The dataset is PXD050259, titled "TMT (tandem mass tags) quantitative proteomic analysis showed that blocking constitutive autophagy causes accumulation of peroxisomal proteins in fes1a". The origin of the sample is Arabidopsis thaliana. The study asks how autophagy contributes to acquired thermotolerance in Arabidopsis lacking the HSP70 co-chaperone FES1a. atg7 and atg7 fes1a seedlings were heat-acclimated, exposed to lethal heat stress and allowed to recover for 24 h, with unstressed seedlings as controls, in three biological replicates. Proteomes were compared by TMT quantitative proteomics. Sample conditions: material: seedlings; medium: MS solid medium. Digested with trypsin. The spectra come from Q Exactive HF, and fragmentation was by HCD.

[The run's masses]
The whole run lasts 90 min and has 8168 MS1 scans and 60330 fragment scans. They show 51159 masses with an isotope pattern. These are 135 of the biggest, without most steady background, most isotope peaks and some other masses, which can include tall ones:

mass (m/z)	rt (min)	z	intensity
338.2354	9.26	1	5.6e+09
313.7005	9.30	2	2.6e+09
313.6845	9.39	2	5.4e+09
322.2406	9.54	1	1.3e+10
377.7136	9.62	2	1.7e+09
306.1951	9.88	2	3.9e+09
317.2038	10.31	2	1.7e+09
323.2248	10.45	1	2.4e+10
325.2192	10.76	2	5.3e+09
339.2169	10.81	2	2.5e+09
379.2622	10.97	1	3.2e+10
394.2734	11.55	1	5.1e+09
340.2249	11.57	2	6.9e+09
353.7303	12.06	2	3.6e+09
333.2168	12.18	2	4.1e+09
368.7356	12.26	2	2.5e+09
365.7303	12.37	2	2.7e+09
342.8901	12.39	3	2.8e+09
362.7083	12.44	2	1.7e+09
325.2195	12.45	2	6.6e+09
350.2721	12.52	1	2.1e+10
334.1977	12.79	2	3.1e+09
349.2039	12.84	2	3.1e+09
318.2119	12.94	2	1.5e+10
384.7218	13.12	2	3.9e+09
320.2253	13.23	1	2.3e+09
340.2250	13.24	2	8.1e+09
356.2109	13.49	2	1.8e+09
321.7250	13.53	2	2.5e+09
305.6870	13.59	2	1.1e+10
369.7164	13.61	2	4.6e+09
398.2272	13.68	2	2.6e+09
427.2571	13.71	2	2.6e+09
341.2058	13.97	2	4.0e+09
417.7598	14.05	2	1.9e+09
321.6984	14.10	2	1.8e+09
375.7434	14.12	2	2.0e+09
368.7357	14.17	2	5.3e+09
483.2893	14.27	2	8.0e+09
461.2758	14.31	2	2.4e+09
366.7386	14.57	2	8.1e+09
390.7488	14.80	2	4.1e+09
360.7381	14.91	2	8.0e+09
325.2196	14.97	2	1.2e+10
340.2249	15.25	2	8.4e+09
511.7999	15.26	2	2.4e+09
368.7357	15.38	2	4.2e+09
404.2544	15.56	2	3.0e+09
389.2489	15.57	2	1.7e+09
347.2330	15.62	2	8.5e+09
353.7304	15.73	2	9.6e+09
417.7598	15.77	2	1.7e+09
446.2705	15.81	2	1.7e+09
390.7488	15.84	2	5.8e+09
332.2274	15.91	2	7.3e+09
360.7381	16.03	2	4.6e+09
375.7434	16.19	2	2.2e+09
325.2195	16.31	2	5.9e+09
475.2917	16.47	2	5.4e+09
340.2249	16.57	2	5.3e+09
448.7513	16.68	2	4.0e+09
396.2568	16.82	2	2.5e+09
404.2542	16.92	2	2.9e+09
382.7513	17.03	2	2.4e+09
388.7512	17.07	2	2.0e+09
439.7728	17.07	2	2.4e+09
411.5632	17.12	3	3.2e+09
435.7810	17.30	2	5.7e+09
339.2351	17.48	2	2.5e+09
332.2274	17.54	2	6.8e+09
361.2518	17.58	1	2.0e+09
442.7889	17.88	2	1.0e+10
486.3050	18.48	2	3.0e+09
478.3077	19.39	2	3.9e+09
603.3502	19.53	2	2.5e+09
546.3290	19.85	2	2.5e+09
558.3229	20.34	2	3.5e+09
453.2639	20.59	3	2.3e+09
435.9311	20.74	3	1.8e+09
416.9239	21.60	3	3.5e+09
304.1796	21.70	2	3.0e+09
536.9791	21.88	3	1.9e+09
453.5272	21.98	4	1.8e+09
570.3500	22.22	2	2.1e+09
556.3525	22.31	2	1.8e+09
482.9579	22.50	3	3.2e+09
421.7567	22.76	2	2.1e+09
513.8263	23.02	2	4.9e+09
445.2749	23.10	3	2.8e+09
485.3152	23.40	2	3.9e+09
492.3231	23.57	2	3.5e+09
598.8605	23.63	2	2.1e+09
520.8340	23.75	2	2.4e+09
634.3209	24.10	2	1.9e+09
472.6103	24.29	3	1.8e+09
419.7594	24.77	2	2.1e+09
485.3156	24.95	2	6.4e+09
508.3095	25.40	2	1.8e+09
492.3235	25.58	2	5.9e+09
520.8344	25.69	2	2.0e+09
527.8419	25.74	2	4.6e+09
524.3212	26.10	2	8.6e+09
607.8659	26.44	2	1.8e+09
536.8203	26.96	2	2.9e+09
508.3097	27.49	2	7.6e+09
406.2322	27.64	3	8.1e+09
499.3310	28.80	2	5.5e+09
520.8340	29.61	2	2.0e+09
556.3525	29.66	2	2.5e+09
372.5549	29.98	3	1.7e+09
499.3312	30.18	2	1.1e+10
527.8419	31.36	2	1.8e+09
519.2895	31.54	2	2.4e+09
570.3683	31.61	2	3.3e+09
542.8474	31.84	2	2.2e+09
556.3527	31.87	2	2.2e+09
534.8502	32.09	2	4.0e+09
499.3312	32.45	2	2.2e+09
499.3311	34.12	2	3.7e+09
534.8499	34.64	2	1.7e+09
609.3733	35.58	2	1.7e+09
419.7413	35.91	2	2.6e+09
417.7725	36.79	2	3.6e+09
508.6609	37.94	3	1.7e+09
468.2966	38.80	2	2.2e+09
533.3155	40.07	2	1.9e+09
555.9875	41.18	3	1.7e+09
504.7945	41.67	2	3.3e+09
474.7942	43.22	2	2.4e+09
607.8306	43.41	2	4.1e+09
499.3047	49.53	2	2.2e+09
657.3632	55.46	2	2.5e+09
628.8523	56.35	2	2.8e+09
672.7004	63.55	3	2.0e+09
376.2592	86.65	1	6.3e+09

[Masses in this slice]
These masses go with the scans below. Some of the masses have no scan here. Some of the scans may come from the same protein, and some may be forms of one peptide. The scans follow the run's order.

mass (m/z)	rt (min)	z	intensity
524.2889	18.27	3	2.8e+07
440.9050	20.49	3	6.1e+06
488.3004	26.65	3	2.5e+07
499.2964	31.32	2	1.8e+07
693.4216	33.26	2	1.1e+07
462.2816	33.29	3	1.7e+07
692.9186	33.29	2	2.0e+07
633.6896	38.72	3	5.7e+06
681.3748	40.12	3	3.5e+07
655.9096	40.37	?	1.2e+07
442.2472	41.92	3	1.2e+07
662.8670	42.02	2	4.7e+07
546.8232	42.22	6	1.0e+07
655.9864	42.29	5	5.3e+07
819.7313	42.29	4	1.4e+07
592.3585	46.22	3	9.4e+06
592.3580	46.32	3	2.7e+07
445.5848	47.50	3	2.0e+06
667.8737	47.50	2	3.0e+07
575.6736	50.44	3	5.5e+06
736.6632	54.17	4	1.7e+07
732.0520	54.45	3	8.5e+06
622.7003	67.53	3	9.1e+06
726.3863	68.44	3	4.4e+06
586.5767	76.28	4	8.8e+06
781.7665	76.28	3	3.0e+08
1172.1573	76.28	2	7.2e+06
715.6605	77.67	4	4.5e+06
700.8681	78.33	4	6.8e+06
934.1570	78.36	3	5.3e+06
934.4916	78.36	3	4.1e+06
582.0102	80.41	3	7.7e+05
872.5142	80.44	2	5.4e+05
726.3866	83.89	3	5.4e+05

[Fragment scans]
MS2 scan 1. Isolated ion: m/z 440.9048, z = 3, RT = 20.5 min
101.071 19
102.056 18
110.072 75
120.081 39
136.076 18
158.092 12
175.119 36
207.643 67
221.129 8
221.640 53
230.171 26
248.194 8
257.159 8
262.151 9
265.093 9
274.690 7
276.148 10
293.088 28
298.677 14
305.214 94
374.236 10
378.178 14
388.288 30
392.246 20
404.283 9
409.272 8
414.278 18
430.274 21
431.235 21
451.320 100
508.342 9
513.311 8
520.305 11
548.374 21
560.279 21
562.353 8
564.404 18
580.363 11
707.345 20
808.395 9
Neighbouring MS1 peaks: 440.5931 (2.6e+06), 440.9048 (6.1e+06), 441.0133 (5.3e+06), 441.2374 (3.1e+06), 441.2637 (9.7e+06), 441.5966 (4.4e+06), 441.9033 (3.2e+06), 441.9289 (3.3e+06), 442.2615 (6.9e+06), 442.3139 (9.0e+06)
Assignment: [TMTpro]-HATFENAAR [0.99]
Source protein: Ras-related protein RABA1a (RABA1A, P28185)
Fragment assignments: 102.056 imm E, 110.072 imm H, 120.081 imm F, 158.092 y(1)-NH3, 175.119 y(1), 221.640 b(1) 2+, 257.159 b(2) 2+, 298.677 b(3)-H2O 2+, 305.214 cleaved tag, 414.278 a(1), 431.235 y(4), 513.311 b(2), 560.279 y(5), 707.345 y(6), 808.395 y(7)

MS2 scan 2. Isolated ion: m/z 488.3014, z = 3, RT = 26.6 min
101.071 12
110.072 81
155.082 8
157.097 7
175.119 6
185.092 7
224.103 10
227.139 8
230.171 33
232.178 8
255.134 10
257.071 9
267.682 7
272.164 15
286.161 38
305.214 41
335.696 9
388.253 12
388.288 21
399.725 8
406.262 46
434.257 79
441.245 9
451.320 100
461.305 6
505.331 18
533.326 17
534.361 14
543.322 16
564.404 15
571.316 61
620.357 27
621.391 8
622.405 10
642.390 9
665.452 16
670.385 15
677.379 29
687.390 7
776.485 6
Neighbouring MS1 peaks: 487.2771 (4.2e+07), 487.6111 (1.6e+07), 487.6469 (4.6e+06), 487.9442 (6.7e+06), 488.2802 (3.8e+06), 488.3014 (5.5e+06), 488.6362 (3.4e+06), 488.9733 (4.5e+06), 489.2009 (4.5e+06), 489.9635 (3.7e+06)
Assignment: [TMTpro]-EHVQTIK[TMTpro] [0.99]
Source protein: Oxidoreductase family protein (At4g17370, A0A178UTZ7)
Fragment assignments: 101.071 imm Q, 110.072 imm H, 286.161 b(2) 2+, 305.214 cleaved tag, 335.696 b(3) 2+, 388.253 y(4)-H2O 2+, 399.725 b(4) 2+, 406.262 a(1), 434.257 b(1), 441.245 b(5)-H2O 2+, 451.320 y(1), 543.322 a(2), 564.404 y(2), 571.316 b(2), 642.390 a(3), 665.452 y(3), 670.385 b(3), 776.485 y(4)-NH3

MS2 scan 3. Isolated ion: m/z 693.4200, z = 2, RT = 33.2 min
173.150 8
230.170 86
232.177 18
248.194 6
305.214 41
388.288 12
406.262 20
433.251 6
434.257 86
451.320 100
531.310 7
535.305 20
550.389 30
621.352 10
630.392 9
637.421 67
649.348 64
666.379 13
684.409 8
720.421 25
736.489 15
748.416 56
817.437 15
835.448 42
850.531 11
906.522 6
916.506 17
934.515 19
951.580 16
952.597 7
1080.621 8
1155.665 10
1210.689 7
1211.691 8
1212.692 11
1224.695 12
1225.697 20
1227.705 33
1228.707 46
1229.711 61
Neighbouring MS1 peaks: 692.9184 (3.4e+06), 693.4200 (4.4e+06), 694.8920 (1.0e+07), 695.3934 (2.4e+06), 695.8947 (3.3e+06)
Assignment: [TMTpro]-ETNVSVK[TMTpro] at M+1 [0.99]
Source protein: Imidazoleglycerol-phosphate dehydratase 1, chloroplastic (HISN5A, P34047) (or a close relative)
Fragment assignments: 305.214 cleaved tag, 406.262 a(1), 434.257 b(1), 451.320 y(1), 535.305 b(2), 550.389 y(2), 621.352 a(3), 637.421 y(3), 649.348 b(3), 684.409 precursor-NH3 2+, 720.421 a(4), 736.489 y(4), 748.416 b(4), 817.437 b(5)-H2O, 835.448 b(5), 850.531 y(5), 906.522 a(6), 916.506 b(6)-H2O, 934.515 b(6), 951.580 y(6)

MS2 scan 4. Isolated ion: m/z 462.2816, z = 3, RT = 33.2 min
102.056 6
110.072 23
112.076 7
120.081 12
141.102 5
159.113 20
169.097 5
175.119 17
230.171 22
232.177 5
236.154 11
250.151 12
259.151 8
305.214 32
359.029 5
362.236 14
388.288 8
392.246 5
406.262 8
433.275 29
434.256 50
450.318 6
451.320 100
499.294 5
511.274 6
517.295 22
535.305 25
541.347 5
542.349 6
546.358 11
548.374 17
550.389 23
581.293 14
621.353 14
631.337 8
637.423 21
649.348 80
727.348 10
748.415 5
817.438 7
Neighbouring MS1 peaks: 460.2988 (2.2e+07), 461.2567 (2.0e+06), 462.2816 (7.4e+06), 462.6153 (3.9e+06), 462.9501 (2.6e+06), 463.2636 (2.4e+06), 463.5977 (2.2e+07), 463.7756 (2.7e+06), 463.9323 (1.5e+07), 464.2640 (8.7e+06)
Assignment: [TMTpro]-ETNVSVK[TMTpro] [0.95]
Source protein: Imidazoleglycerol-phosphate dehydratase 1, chloroplastic (HISN5A, P34047) (or a close relative)
Fragment assignments: 102.056 imm E, 305.214 cleaved tag, 406.262 a(1), 434.256 b(1), 451.320 y(1), 517.295 b(2)-H2O, 535.305 b(2), 550.389 y(2), 621.353 a(3), 631.337 b(3)-H2O, 637.423 y(3), 649.348 b(3), 748.415 b(4), 817.438 b(5)-H2O

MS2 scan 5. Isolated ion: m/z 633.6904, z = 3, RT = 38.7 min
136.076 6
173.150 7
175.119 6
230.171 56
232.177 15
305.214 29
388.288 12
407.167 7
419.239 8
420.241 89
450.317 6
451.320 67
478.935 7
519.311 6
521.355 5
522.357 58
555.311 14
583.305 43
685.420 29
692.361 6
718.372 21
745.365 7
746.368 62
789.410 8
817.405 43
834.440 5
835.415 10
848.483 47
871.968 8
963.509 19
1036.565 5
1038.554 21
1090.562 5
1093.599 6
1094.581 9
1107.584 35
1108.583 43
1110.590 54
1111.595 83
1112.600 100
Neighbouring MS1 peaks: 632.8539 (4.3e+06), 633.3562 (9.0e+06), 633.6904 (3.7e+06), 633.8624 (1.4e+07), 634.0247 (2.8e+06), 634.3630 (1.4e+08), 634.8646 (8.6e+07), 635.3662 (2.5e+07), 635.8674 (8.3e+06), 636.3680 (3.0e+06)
Assignment: [TMTpro]-VDISDEAQK[TMTpro]ER at M+1 [0.40] or none of these [0.60]
Source protein: Probable elongation factor 1-gamma 2 (At1g57720, Q9FVT2) (or a close relative), if the peptide is right
Fragment assignments: 175.119 y(1), 305.214 cleaved tag, 519.311 b(2), 834.440 b(5), 963.509 b(6)

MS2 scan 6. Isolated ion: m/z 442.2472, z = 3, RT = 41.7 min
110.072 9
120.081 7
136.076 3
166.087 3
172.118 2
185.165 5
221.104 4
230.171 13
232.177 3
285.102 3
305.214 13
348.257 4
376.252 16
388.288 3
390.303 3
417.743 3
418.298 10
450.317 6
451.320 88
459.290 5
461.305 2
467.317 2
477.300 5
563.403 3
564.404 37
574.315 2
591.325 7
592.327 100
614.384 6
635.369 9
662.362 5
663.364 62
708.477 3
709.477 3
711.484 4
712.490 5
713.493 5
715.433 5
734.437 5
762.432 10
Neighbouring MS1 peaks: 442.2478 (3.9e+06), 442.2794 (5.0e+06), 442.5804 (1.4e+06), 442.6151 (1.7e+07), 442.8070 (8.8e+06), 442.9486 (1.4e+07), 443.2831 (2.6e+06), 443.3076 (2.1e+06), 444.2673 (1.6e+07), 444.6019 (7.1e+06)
Assignment: [Acetyl]-ALVM[Oxidation]HTYK[TMTpro] [0.90]
Source protein: Probable elongation factor 1-gamma 2 (At1g57720, Q9FVT2)
Fragment assignments: 110.072 imm H, 136.076 imm Y, 305.214 cleaved tag, 417.743 y(4)-H2O 2+, 451.320 y(1), 614.384 y(2), 715.433 y(3)

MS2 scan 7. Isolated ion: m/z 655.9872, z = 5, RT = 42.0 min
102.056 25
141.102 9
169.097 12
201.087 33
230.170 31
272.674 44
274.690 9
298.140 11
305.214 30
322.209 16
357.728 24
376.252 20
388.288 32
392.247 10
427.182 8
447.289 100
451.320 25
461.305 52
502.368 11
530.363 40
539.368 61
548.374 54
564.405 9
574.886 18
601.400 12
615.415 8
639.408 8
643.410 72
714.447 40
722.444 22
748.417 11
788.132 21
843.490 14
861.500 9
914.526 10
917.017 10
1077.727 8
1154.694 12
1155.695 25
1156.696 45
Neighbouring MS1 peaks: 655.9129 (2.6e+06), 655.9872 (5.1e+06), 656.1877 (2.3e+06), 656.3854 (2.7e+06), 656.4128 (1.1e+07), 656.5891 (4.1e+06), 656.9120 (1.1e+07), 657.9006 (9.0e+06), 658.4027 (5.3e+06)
Assignment: [TMTpro]-AAPVAEAPK[TMTpro]PAEEEEAPK[TMTpro]PK[TMTpro] [0.99]
Source protein: Probable elongation factor 1-gamma 2 (At1g57720, Q9FVT2)
Fragment assignments: 102.056 imm E, 141.102 int(AP-CO), 169.097 int(AP), 201.087 int(AE), 274.690 y(2) 2+, 298.140 int(EAP), 305.214 cleaved tag, 376.252 b(1), 427.182 int(PAEE), 447.289 b(2), 451.320 y(1), 530.363 y(2)-H2O, 539.368 y(4) 2+, 548.374 y(2), 574.886 y(5) 2+, 601.400 int(APK[TMTpro]), 615.415 a(4), 639.408 y(6) 2+, 643.410 b(4), 714.447 b(5), 722.444 b(9) 2+, 788.132 y(13) 3+, 843.490 b(6), 914.526 b(7), 917.017 y(11) 2+, 1077.727 y(4)

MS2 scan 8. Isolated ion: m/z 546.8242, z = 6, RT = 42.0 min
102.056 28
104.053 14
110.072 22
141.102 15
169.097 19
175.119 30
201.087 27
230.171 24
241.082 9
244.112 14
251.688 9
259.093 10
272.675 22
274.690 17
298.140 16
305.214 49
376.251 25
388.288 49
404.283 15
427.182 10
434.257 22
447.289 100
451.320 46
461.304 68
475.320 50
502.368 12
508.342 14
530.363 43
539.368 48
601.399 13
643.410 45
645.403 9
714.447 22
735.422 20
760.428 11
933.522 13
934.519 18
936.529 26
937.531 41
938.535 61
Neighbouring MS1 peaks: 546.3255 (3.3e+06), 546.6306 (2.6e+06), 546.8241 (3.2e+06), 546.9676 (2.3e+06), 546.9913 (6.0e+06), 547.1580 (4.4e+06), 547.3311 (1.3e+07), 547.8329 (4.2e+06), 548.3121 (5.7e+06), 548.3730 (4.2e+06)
Same neutral mass as scan 7, at another charge and at about the same time. Shared peaks include scan 7's b(1), b(2), b(4), b(5), y(1), y(2) 2+ and y(4) 2+.
Assignment: [TMTpro]-AAPVAEAPK[TMTpro]PAEEEEAPK[TMTpro]PK[TMTpro] [0.90]
Source protein: Probable elongation factor 1-gamma 2 (At1g57720, Q9FVT2)
Fragment assignments: 102.056 imm E, 274.690 y(2) 2+, 298.140 int(EAP), 305.214 cleaved tag, 376.251 b(1), 427.182 int(PAEE), 447.289 b(2), 451.320 y(1), 530.363 y(2)-H2O, 539.368 y(4) 2+, 601.399 int(APK[TMTpro]), 643.410 b(4), 714.447 b(5)

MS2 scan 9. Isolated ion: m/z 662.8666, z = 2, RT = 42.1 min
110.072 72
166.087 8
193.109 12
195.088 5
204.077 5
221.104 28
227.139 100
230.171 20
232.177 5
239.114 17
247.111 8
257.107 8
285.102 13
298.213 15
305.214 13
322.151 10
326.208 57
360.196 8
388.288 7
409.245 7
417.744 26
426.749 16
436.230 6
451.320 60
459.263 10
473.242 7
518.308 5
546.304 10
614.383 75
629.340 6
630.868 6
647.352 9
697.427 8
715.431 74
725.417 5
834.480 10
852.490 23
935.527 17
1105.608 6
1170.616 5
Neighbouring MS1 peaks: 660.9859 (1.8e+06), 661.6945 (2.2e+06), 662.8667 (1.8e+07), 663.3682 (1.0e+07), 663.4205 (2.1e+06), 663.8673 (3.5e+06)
The same neutral mass as scan 6, at another charge and at about the same time. Recurring here: scan 6's y(1), y(2) and y(3).
Assignment: [Acetyl]-ALVM[Oxidation]HTYK[TMTpro] [0.99]
Source protein: Probable elongation factor 1-gamma 2 (At1g57720, Q9FVT2)
Fragment assignments: 110.072 imm H, 221.104 int(HT-H2O), 227.139 b(2), 239.114 int(HT), 247.111 int(VM[Oxidation]), 257.107 int(M[Oxidation]H-CO), 285.102 int(M[Oxidation]H), 298.213 a(3), 305.214 cleaved tag, 326.208 b(3), 360.196 int(LVM[Oxidation]), 409.245 b(4)-CH4SO, 417.744 y(4)-H2O 2+, 426.749 y(4) 2+, 451.320 y(1), 473.242 b(4), 546.304 b(5)-CH4SO, 614.383 y(2), 630.868 precursor-CH4SO 2+, 647.352 b(6)-CH4SO, 697.427 y(3)-H2O, 715.431 y(3), 834.480 y(4)-H2O, 852.490 y(4), 935.527 y(5)-CH4SO

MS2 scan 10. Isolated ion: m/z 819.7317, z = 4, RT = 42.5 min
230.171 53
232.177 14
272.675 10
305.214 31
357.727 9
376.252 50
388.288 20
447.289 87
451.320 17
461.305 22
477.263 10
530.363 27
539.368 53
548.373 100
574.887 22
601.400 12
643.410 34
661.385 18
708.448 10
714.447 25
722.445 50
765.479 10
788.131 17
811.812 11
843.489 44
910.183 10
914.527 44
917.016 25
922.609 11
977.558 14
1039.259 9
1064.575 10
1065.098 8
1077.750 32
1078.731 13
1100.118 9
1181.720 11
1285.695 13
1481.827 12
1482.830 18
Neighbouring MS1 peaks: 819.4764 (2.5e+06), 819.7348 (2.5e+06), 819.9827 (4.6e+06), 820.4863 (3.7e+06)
The same neutral mass as scan 7, in a different charge state. Shared peaks include that scan's b(7), b(9) 2+, y(1), y(2), y(4) 2+, y(5) 2+, y(11) 2+ and y(13) 3+.
Assignment: [TMTpro]-AAPVAEAPK[TMTpro]PAEEEEAPK[TMTpro]PK[TMTpro] [0.99]
Source protein: Probable elongation factor 1-gamma 2 (At1g57720, Q9FVT2)
Fragment assignments: 305.214 cleaved tag, 376.252 b(1), 447.289 b(2), 451.320 y(1), 530.363 y(2)-H2O, 539.368 y(4) 2+, 548.373 y(2), 574.887 y(5) 2+, 601.400 int(APK[TMTpro]), 643.410 b(4), 714.447 b(5), 722.445 b(9) 2+, 788.131 y(13) 3+, 811.812 y(14) 3+, 843.489 b(6), 910.183 b(18) 3+, 914.527 b(7), 917.016 y(11) 2+, 1064.575 b(15) 2+

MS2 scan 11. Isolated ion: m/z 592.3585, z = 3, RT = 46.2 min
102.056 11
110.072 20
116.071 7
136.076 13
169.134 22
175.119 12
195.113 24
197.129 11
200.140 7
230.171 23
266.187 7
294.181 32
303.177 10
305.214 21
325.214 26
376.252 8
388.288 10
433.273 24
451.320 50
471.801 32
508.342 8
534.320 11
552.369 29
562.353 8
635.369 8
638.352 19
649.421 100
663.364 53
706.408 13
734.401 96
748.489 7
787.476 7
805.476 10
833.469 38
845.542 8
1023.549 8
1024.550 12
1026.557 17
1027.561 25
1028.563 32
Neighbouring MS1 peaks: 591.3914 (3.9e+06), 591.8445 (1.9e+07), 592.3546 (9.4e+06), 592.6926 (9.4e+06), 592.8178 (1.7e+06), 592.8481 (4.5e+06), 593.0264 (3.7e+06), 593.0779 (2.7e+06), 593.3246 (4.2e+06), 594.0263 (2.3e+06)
Assignment: [TMTpro]-QTEAVPPVPTK[TMTpro] [0.99]
Source protein: Probable elongation factor 1-gamma 2 (At1g57720, Q9FVT2)
Fragment assignments: 102.056 imm E, 169.134 int(VP-CO), 195.113 int(PP), 197.129 int(VP), 294.181 int(VPP), 305.214 cleaved tag, 325.214 y(3) 2+, 433.273 b(1), 451.320 y(1), 471.801 y(6) 2+, 534.320 b(2), 552.369 y(2), 635.369 a(3), 649.421 y(3), 663.364 b(3), 706.408 a(4), 734.401 b(4), 748.489 y(4), 805.476 a(5), 833.469 b(5), 845.542 y(5)

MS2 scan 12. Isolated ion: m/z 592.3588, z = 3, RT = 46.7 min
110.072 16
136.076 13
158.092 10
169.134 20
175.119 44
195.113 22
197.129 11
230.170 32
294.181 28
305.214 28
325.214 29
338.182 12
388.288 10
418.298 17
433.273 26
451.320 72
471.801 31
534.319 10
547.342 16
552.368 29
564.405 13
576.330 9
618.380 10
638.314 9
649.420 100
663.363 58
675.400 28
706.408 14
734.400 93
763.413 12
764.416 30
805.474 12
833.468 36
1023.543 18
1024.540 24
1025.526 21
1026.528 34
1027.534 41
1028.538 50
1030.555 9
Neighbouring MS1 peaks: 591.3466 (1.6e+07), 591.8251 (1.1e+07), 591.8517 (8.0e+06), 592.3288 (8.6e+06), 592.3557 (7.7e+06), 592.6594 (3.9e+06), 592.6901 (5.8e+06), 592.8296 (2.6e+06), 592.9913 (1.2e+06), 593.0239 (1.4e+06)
The same precursor as scan 11. Recurring here: that scan's b(3), b(4), b(5), y(1), y(2), y(3), y(3) 2+ and y(6) 2+.
Assignment: [TMTpro]-QTEAVPPVPTK[TMTpro] [0.99]
Source protein: Probable elongation factor 1-gamma 2 (At1g57720, Q9FVT2)
Fragment assignments: 169.134 int(VP-CO), 195.113 int(PP), 197.129 int(VP), 294.181 int(VPP), 305.214 cleaved tag, 325.214 y(3) 2+, 433.273 b(1), 451.320 y(1), 471.801 y(6) 2+, 534.319 b(2), 552.368 y(2), 649.420 y(3), 663.363 b(3), 706.408 a(4), 734.400 b(4), 805.474 a(5), 833.468 b(5)

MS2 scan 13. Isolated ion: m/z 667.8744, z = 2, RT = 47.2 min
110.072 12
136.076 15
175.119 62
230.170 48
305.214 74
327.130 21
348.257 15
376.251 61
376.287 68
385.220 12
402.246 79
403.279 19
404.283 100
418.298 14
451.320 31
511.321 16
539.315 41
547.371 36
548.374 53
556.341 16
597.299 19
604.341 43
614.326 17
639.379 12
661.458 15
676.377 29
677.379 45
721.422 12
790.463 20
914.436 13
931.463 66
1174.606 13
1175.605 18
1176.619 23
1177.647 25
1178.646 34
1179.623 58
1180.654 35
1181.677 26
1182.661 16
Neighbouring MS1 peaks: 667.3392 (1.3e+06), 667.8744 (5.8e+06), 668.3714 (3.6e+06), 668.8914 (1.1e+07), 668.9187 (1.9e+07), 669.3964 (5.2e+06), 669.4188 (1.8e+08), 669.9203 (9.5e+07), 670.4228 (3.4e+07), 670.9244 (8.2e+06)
Assignment: [TMTpro]-VPGYPDNIR [0.99]
Source protein: Protein STRICTOSIDINE SYNTHASE-LIKE 9 (SSL9, Q9M1J6)
Fragment assignments: 136.076 imm Y, 175.119 y(1), 305.214 cleaved tag, 327.130 int(PDN), 376.287 a(1), 385.220 y(3)-NH3, 402.246 y(3), 404.283 b(1), 597.299 y(5)-NH3, 614.326 y(5), 721.422 b(4), 914.436 y(8)-NH3, 931.463 y(8)

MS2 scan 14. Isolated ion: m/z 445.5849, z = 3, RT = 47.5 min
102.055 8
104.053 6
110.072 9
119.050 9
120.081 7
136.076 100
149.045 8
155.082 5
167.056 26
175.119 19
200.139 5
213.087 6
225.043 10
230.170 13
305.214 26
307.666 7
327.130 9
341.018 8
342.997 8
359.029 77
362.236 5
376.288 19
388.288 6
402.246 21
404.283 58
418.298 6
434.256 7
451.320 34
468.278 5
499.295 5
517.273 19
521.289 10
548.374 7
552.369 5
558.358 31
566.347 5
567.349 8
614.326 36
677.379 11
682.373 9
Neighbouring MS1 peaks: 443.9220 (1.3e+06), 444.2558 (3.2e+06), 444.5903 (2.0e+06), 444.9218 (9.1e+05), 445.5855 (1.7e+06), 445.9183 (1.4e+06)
Same neutral mass as scan 13, in a different charge state and at about the same time. The peaks in common include scan 13's b(1), y(1), y(3) and y(5).
Assignment: [TMTpro]-VPGYPDNIR [0.99]
Source protein: Protein STRICTOSIDINE SYNTHASE-LIKE 9 (SSL9, Q9M1J6)
Fragment assignments: 136.076 imm Y, 155.082 int(PG), 175.119 y(1), 213.087 int(PD), 305.214 cleaved tag, 307.666 y(5) 2+, 327.130 int(PDN), 376.288 a(1), 402.246 y(3), 404.283 b(1), 517.273 y(4), 558.358 b(3), 614.326 y(5)

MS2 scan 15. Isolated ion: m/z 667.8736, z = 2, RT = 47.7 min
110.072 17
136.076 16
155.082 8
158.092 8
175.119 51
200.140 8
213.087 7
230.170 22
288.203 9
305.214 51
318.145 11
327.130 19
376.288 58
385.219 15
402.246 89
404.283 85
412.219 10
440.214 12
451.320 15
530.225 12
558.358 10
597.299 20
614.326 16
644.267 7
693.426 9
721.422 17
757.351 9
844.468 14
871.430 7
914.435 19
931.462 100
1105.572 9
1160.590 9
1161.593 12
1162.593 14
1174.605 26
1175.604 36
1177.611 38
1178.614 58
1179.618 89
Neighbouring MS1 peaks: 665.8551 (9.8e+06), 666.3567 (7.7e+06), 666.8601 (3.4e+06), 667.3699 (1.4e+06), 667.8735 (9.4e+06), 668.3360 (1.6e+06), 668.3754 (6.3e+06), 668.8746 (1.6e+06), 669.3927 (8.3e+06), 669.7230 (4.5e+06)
Same neutral mass as scan 14, at another charge and at about the same time. The peaks in common include that scan's b(1), b(3), y(1), y(3) and y(5).
Assignment: [TMTpro]-VPGYPDNIR [0.99]
Source protein: Protein STRICTOSIDINE SYNTHASE-LIKE 9 (SSL9, Q9M1J6)
Fragment assignments: 136.076 imm Y, 155.082 int(PG), 158.092 y(1)-NH3, 175.119 y(1), 213.087 int(PD), 288.203 y(2), 305.214 cleaved tag, 318.145 int(PGY), 327.130 int(PDN), 376.288 a(1), 385.219 y(3)-NH3, 402.246 y(3), 404.283 b(1), 440.214 int(PDNI), 530.225 int(PGYPD), 558.358 b(3), 597.299 y(5)-NH3, 614.326 y(5), 644.267 int(PGYPDN), 693.426 a(4), 721.422 b(4), 914.435 y(8)-NH3, 931.462 y(8)

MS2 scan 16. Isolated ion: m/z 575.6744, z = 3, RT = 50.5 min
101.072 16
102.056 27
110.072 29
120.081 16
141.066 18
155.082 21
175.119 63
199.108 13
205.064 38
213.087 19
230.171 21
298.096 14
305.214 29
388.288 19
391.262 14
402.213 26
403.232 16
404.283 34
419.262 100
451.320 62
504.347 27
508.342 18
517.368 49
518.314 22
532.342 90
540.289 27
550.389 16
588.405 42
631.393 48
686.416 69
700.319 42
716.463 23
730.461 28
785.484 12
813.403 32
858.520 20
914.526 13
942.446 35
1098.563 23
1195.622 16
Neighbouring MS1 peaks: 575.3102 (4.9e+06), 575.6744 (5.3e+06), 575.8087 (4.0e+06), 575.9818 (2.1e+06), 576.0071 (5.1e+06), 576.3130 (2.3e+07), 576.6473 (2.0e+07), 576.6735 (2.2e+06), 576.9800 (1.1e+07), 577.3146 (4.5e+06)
Assignment: [TMTpro]-VLAQEADGSVK[TMTpro] [0.99]
Source protein: Fasciclin-like arabinogalactan protein 16 (FLA16, Q8RWC5)
Fragment assignments: 101.072 imm Q, 102.056 imm E, 305.214 cleaved tag, 404.283 b(1), 451.320 y(1), 517.368 b(2), 550.389 y(2), 588.405 b(3), 716.463 b(4)
Looks chimeric with: [TMTpro]-NLPGVELC[Carbamidomethyl]HVER (3+, m/z 576.31): 175.119 y(1), 403.232 y(3), 532.342 b(2), 540.289 y(4), 686.416 b(4), 700.319 y(5), 785.484 b(5), 813.403 y(6), 914.526 b(6), 942.446 y(7)

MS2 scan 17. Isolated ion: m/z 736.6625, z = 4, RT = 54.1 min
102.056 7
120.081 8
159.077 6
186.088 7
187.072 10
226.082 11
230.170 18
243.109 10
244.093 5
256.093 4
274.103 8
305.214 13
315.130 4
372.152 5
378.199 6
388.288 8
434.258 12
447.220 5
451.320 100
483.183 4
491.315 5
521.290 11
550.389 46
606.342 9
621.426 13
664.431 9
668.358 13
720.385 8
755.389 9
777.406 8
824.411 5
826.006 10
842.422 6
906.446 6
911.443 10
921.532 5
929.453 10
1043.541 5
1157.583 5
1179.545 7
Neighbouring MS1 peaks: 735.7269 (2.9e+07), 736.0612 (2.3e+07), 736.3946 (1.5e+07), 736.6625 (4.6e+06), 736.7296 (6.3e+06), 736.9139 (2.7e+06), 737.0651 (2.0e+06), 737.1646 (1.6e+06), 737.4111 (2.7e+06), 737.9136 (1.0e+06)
Assignment: [TMTpro]-SVDGGGESADLPGK[TMTpro]GETINVK[TMTpro] at M+1 [0.99]
Source protein: Ras-related protein RABA1a (RABA1A, P28185)
Fragment assignments: 102.056 imm E, 159.077 int(SA), 187.072 int(GE), 226.082 int(GGE-H2O), 244.093 int(GGE), 256.093 int(GES-H2O), 274.103 int(GES), 305.214 cleaved tag, 451.320 y(1), 491.315 b(2), 550.389 y(2), 606.342 b(3), 664.431 y(3), 720.385 b(5), 777.406 b(6), 826.006 y(10) 2+, 906.446 b(7), 1179.545 b(10)

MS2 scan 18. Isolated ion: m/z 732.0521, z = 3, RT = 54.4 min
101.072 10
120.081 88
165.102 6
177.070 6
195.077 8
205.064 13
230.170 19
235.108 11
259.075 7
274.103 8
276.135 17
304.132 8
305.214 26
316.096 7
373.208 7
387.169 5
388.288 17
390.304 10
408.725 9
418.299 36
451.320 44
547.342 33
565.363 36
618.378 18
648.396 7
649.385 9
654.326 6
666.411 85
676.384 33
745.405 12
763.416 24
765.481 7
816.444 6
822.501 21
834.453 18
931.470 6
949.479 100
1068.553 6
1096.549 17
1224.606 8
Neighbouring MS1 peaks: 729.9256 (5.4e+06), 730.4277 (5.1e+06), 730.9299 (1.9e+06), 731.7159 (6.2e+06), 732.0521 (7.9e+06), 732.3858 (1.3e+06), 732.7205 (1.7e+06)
Assignment: [TMTpro]-IEESADFQM[Oxidation]GVTNK[TMTpro] at M+1 [0.99]
Source protein: Probable elongation factor 1-gamma 2 (At1g57720, Q9FVT2)
Fragment assignments: 101.072 imm Q, 120.081 imm F, 177.070 int(M[Oxidation]G-CO), 205.064 int(M[Oxidation]G), 274.103 int(SAD), 276.135 int(FQ), 304.132 int(M[Oxidation]GV), 305.214 cleaved tag, 390.304 a(1), 418.299 b(1), 451.320 y(1), 547.342 b(2), 565.363 y(2), 648.396 a(3), 649.385 y(3)-NH3, 666.411 y(3), 676.384 b(3), 745.405 b(4)-H2O, 763.416 b(4), 765.481 y(4), 816.444 b(5)-H2O, 822.501 y(5), 834.453 b(5), 931.470 b(6)-H2O, 949.479 b(6), 1068.553 a(7), 1096.549 b(7), 1224.606 b(8)

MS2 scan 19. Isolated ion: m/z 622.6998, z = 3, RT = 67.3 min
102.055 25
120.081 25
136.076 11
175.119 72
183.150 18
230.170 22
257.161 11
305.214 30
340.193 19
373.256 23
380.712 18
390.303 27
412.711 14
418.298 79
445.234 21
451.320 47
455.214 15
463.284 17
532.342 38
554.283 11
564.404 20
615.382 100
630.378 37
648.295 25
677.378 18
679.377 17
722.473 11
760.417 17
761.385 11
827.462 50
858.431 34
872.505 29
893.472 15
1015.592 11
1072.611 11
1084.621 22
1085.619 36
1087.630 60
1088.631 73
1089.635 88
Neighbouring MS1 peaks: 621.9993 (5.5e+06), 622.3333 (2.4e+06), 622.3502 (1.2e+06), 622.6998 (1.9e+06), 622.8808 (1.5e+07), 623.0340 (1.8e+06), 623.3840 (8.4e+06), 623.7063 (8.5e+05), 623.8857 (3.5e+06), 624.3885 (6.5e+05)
Assignment: [TMTpro]-SAPAEEAAISALK[TMTpro] [0.85] or none of these [0.15]
Source protein: Probable elongation factor 1-gamma 2 (At1g57720, Q9FVT2)
Fragment assignments: 102.055 imm E, 305.214 cleaved tag, 451.320 y(1), 463.284 b(2), 532.342 a(3), 564.404 y(2), 722.473 y(4), 760.417 b(5)

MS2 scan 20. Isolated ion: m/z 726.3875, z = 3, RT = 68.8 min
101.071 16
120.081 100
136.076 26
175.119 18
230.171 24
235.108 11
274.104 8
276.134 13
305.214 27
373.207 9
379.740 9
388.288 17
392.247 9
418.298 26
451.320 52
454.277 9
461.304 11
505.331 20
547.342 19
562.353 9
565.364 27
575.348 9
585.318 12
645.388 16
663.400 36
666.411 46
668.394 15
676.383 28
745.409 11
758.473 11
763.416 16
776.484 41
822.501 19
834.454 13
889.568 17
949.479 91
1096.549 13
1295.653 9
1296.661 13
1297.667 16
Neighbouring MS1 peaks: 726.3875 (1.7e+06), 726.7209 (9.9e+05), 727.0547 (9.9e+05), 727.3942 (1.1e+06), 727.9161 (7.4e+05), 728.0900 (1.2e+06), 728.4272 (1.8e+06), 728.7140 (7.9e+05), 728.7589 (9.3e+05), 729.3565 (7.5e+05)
Assignment: [TMTpro]-IEESADFQMGVTNK[TMTpro] [0.99]
Source protein: Probable elongation factor 1-gamma 2 (At1g57720, Q9FVT2)
Fragment assignments: 101.071 imm Q, 120.081 imm F, 274.104 int(SAD), 276.134 int(FQ), 305.214 cleaved tag, 418.298 b(1), 451.320 y(1), 547.342 b(2), 565.364 y(2), 666.411 y(3), 676.383 b(3), 745.409 b(4)-H2O, 763.416 b(4), 822.501 y(5), 834.454 b(5), 949.479 b(6), 1096.549 b(7)

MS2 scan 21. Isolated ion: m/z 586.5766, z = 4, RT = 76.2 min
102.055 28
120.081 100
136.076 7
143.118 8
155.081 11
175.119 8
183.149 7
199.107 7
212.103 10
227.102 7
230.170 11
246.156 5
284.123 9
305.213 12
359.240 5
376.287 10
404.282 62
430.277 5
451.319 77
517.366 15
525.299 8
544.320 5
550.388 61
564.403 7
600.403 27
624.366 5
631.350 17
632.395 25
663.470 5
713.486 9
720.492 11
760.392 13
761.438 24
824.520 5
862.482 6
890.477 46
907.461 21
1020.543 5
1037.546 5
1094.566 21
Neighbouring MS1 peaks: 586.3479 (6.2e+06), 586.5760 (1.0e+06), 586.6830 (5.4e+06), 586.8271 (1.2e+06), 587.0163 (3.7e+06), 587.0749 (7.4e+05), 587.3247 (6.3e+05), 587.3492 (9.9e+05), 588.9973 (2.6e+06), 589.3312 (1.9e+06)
Assignment: [TMTpro]-VPVLETPEGPIFESNAIAR [0.99]
Source protein: Probable elongation factor 1-gamma 2 (At1g57720, Q9FVT2)
Fragment assignments: 102.055 imm E, 120.081 imm F, 155.081 int(GP), 175.119 y(1), 199.107 int(TP), 227.102 int(PE), 246.156 y(2), 284.123 int(PEG), 305.213 cleaved tag, 359.240 y(3), 376.287 a(1), 404.282 b(1), 430.277 y(4), 544.320 y(5), 600.403 b(3), 631.350 y(6), 713.486 b(4), 760.392 y(7), 824.520 b(5)-H2O, 907.461 y(8), 1020.543 y(9)
Looks chimeric with: [TMTpro]-VLDEEFGIVK[TMTpro] (3+, m/z 586.35): 451.319 y(1), 517.366 b(2), 550.388 y(2), 632.395 b(3), 663.470 y(3), 720.492 y(4), 761.438 b(4), 890.477 b(5), 1037.546 b(6), 1094.566 b(7)

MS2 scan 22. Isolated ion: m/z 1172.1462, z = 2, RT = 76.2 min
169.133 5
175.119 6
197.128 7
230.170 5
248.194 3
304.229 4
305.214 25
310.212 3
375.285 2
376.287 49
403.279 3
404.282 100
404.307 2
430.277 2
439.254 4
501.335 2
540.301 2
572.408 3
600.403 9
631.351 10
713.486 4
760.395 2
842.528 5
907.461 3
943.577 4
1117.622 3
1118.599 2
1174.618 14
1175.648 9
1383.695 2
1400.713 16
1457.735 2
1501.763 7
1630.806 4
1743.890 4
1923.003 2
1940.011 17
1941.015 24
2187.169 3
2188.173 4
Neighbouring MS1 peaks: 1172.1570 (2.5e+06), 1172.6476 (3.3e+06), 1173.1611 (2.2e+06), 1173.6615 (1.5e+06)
Same neutral mass as scan 21, in a different charge state and at about the same time. Shared peaks include scan 21's b(1), b(3), b(4), y(1), y(4), y(6), y(7) and y(8).
Assignment: [TMTpro]-VPVLETPEGPIFESNAIAR [0.99]
Source protein: Probable elongation factor 1-gamma 2 (At1g57720, Q9FVT2)
Fragment assignments: 169.133 int(PV-CO), 175.119 y(1), 197.128 int(PV), 305.214 cleaved tag, 310.212 int(PVL), 376.287 a(1), 404.282 b(1), 430.277 y(4), 439.254 int(PVLE), 501.335 b(2), 540.301 int(PVLET), 572.408 a(3), 600.403 b(3), 631.351 y(6), 713.486 b(4), 760.395 y(7), 842.528 b(5), 907.461 y(8), 943.577 b(6), 1174.618 y(11), 1383.695 y(13)-NH3, 1400.713 y(13), 1501.763 y(14), 1630.806 y(15), 1743.890 y(16), 1940.011 y(18), 1941.015 y(18) isotope

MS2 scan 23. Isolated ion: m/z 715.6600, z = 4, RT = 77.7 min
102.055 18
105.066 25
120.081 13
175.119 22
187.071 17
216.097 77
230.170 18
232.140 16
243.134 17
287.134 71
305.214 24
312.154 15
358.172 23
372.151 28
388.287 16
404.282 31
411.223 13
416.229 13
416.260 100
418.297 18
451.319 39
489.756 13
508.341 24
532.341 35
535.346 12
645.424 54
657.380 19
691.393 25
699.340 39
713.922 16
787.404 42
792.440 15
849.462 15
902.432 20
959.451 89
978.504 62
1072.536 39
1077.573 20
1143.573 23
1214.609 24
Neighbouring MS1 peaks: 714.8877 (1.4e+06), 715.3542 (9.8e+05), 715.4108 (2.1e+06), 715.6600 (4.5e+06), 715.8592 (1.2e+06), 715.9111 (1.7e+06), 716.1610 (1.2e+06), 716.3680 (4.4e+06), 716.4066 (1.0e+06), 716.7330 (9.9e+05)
Assignment: [TMTpro]-ISGETGEVLELLEDK[TMTpro]EGK[TMTpro] at M+1 [0.99]
Source protein: Protein STRICTOSIDINE SYNTHASE-LIKE 9 (SSL9, Q9M1J6)
Fragment assignments: 102.055 imm E, 305.214 cleaved tag, 418.297 b(1), 451.319 y(1), 508.341 y(2), 535.346 y(4) 2+, 657.380 y(6) 2+, 691.393 b(4), 713.922 y(7) 2+, 792.440 b(5), 849.462 b(6), 978.504 b(7), 1077.573 b(8)

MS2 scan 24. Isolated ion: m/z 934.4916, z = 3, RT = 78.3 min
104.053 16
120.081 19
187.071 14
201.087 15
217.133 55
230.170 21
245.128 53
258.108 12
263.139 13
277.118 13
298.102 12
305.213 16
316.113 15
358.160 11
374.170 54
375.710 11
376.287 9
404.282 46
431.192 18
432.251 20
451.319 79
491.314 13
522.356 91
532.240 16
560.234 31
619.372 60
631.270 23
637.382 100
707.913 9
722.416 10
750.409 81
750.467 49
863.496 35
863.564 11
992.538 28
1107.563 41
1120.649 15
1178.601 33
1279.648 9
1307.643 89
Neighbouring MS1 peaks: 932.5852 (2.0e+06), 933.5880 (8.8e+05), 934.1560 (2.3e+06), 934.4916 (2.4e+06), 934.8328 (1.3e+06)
Assignment: [TMTpro]-VSQMIEDAEPFEGEALLDAK[TMTpro] at M+1 [0.99]
Source protein: Probable elongation factor 1-gamma 2 (At1g57720, Q9FVT2) (or a close relative)
Fragment assignments: 104.053 imm M, 120.081 imm F, 187.071 int(DA), 201.087 int(AE), 217.133 int(PF-CO), 245.128 int(PF), 258.108 int(GEA), 277.118 int(FE), 298.102 int(EDA-H2O), 305.213 cleaved tag, 316.113 int(EDA), 358.160 int(IED), 374.170 int(MIE), 376.287 a(1), 404.282 b(1), 431.192 int(PFEG), 451.319 y(1), 491.314 b(2), 522.356 y(2), 560.234 int(PFEGE), 619.372 b(3), 631.270 int(PFEGEA), 637.382 y(3), 722.416 a(4), 750.409 b(4), 750.467 y(4), 863.496 b(5), 992.538 b(6), 1107.563 b(7), 1120.649 y(8), 1178.601 b(8), 1279.648 a(9), 1307.643 b(9)

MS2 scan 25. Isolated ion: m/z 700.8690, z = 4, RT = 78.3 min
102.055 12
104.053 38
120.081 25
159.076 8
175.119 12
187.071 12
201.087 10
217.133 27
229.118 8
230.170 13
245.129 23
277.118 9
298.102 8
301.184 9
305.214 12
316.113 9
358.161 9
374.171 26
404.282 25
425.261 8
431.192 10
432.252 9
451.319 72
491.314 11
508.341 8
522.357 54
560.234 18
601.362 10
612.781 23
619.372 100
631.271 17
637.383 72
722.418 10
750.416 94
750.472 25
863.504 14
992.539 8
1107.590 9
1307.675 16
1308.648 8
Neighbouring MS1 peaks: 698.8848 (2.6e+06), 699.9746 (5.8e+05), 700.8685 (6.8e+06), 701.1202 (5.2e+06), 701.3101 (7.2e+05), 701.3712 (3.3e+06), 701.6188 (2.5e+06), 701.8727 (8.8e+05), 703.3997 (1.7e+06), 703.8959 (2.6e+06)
Assignment: [TMTpro]-VSQMIEDAEPFEGEALLDAK[TMTpro] [0.99]
Source protein: Probable elongation factor 1-gamma 2 (At1g57720, Q9FVT2) (or a close relative)
Fragment assignments: 102.055 imm E, 104.053 imm M, 120.081 imm F, 159.076 int(DA-CO), 187.071 int(DA), 201.087 int(AE), 217.133 int(PF-CO), 229.118 int(LD), 245.129 int(PF), 277.118 int(FE), 298.102 int(EDA-H2O), 305.214 cleaved tag, 316.113 int(EDA), 358.161 int(IED), 374.171 int(MIE), 404.282 b(1), 431.192 int(PFEG), 451.319 y(1), 491.314 b(2), 522.357 y(2), 560.234 int(PFEGE), 601.362 b(3)-H2O, 619.372 b(3), 631.271 int(PFEGEA), 637.383 y(3), 722.418 a(4), 750.416 b(4), 750.472 y(4), 863.504 b(5), 992.539 b(6)

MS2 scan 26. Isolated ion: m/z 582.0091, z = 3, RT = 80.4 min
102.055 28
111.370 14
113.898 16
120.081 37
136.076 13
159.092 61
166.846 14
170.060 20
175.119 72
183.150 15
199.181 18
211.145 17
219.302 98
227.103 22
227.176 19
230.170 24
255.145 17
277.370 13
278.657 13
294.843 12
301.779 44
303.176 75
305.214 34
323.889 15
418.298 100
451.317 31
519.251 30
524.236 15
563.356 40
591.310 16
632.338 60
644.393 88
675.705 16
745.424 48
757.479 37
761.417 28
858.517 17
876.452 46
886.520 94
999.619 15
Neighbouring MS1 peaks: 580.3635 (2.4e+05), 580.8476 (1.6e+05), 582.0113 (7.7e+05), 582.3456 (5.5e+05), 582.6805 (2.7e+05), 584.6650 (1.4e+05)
Assignment: [TMTpro]-LPELEILLTDGAR [0.99]
Source protein: LOW protein: ammonium transporter 1-like protein (C24_LOCUS23720, A0A5S9Y9A0)
Fragment assignments: 102.055 imm E, 175.119 y(1), 199.181 int(IL-CO), 227.103 int(PE), 227.176 int(IL), 303.176 y(3), 305.214 cleaved tag, 418.298 b(1), 519.251 y(5), 632.338 y(6), 644.393 b(3), 745.424 y(7), 757.479 b(4), 886.520 b(5)

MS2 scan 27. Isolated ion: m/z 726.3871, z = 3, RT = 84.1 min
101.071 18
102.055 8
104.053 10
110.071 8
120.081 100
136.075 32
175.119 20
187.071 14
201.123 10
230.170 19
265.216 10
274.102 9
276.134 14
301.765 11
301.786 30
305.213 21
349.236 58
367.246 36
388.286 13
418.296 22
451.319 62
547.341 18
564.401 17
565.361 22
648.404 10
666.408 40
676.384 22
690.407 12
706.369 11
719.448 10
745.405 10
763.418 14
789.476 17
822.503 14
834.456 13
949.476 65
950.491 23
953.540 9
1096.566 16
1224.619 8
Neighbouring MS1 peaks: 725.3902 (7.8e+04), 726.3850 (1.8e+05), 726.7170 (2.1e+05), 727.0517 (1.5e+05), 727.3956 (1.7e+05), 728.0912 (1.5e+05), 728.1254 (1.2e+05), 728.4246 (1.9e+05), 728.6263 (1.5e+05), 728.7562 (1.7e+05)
Same precursor as scan 20, but 15 min later. The peaks in common include scan 20's b(4), b(5), b(6), b(7), y(1), y(2), y(3) and y(5).
Assignment: [TMTpro]-IEESADFQMGVTNK[TMTpro] [0.99]
Source protein: Probable elongation factor 1-gamma 2 (At1g57720, Q9FVT2)
Fragment assignments: 101.071 imm Q, 102.055 imm E, 104.053 imm M, 120.081 imm F, 187.071 int(AD), 201.123 int(VT), 274.102 int(SAD), 276.134 int(FQ), 305.213 cleaved tag, 418.296 b(1), 451.319 y(1), 547.341 b(2), 565.361 y(2), 648.404 y(3)-H2O, 666.408 y(3), 676.384 b(3), 745.405 b(4)-H2O, 763.418 b(4), 822.503 y(5), 834.456 b(5), 949.476 b(6), 953.540 y(6), 1096.566 b(7), 1224.619 b(8)

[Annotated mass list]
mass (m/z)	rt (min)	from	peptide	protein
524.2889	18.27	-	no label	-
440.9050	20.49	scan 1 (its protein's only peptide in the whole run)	[TMTpro]-HATFENAAR	RABA1A (rests on one peptide)
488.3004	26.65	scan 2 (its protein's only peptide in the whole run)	[TMTpro]-EHVQTIK[TMTpro]	Oxidoreductase family protein (A0A178UTZ7) (rests on one peptide)
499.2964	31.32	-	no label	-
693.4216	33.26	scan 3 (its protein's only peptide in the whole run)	[TMTpro]-ETNVSVK[TMTpro] at M+1	HISN5A (or a close relative) (rests on one peptide)
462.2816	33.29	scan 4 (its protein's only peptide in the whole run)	[TMTpro]-ETNVSVK[TMTpro]	HISN5A (or a close relative) (rests on one peptide)
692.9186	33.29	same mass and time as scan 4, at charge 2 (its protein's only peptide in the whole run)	[TMTpro]-ETNVSVK[TMTpro]	HISN5A (or a close relative) (rests on one peptide)
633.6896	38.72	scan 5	[TMTpro]-VDISDEAQK[TMTpro]ER at M+1 (only a guess)	At1g57720 (or a close relative), if the peptide is right
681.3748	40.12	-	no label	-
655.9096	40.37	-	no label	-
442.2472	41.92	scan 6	[Acetyl]-ALVM[Oxidation]HTYK[TMTpro]	At1g57720
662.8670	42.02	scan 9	[Acetyl]-ALVM[Oxidation]HTYK[TMTpro]	At1g57720
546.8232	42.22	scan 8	[TMTpro]-AAPVAEAPK[TMTpro]PAEEEEAPK[TMTpro]PK[TMTpro]	At1g57720
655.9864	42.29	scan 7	[TMTpro]-AAPVAEAPK[TMTpro]PAEEEEAPK[TMTpro]PK[TMTpro]	At1g57720
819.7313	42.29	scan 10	[TMTpro]-AAPVAEAPK[TMTpro]PAEEEEAPK[TMTpro]PK[TMTpro]	At1g57720
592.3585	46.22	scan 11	[TMTpro]-QTEAVPPVPTK[TMTpro]	At1g57720
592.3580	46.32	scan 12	[TMTpro]-QTEAVPPVPTK[TMTpro]	At1g57720
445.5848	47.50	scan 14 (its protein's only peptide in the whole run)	[TMTpro]-VPGYPDNIR	SSL9 (rests on one peptide)
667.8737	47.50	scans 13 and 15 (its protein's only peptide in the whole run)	[TMTpro]-VPGYPDNIR	SSL9 (rests on one peptide)
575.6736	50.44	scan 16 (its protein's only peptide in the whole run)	[TMTpro]-VLAQEADGSVK[TMTpro]	FLA16 (rests on one peptide)
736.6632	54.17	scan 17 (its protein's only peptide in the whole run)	[TMTpro]-SVDGGGESADLPGK[TMTpro]GETINVK[TMTpro] at M+1	RABA1A (rests on one peptide)
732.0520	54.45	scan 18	[TMTpro]-IEESADFQM[Oxidation]GVTNK[TMTpro] at M+1	At1g57720
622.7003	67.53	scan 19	[TMTpro]-SAPAEEAAISALK[TMTpro]	At1g57720
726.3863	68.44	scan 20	[TMTpro]-IEESADFQMGVTNK[TMTpro]	At1g57720
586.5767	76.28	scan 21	[TMTpro]-VPVLETPEGPIFESNAIAR	At1g57720
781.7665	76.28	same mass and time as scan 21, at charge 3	[TMTpro]-VPVLETPEGPIFESNAIAR	At1g57720
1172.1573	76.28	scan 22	[TMTpro]-VPVLETPEGPIFESNAIAR	At1g57720
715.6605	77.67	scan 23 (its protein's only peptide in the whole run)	[TMTpro]-ISGETGEVLELLEDK[TMTpro]EGK[TMTpro] at M+1	SSL9 (rests on one peptide)
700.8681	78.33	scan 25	[TMTpro]-VSQMIEDAEPFEGEALLDAK[TMTpro]	At1g57720 (or a close relative)
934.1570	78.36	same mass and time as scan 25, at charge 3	[TMTpro]-VSQMIEDAEPFEGEALLDAK[TMTpro]	At1g57720 (or a close relative)
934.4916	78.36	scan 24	[TMTpro]-VSQMIEDAEPFEGEALLDAK[TMTpro] at M+1	At1g57720 (or a close relative)
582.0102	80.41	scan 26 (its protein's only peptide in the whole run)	[TMTpro]-LPELEILLTDGAR	LOW protein: ammonium transporter 1-like protein (A0A5S9Y9A0) (rests on one peptide)
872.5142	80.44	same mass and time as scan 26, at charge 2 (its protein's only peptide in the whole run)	[TMTpro]-LPELEILLTDGAR	LOW protein: ammonium transporter 1-like protein (A0A5S9Y9A0) (rests on one peptide)
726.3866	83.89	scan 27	[TMTpro]-IEESADFQMGVTNK[TMTpro]	At1g57720

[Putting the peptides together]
- Scans 1 and 17: 2 peptides of Ras-related protein RABA1a (RABA1A, P28185). These scans cover residues 98-106 and 182-202 of its 216 residues.
- Scans 6, 7, 8, 9, 10, 11, 12, 18, 19, 20, 21, 22, 24, 25 and 27: 7 peptides of Probable elongation factor 1-gamma 2 (At1g57720, Q9FVT2). These scans cover residues 2-9, 28-41, 54-72, 123-135, 208-218, 233-252 and 391-410 of its 413 residues. 1 of the peptides could also come from a close relative. Scan 5 may belong here too.
- Scans 13, 14, 15 and 23: 2 peptides of Protein STRICTOSIDINE SYNTHASE-LIKE 9 (SSL9, Q9M1J6). These scans cover residues 256-264 and 321-338 of its 370 residues.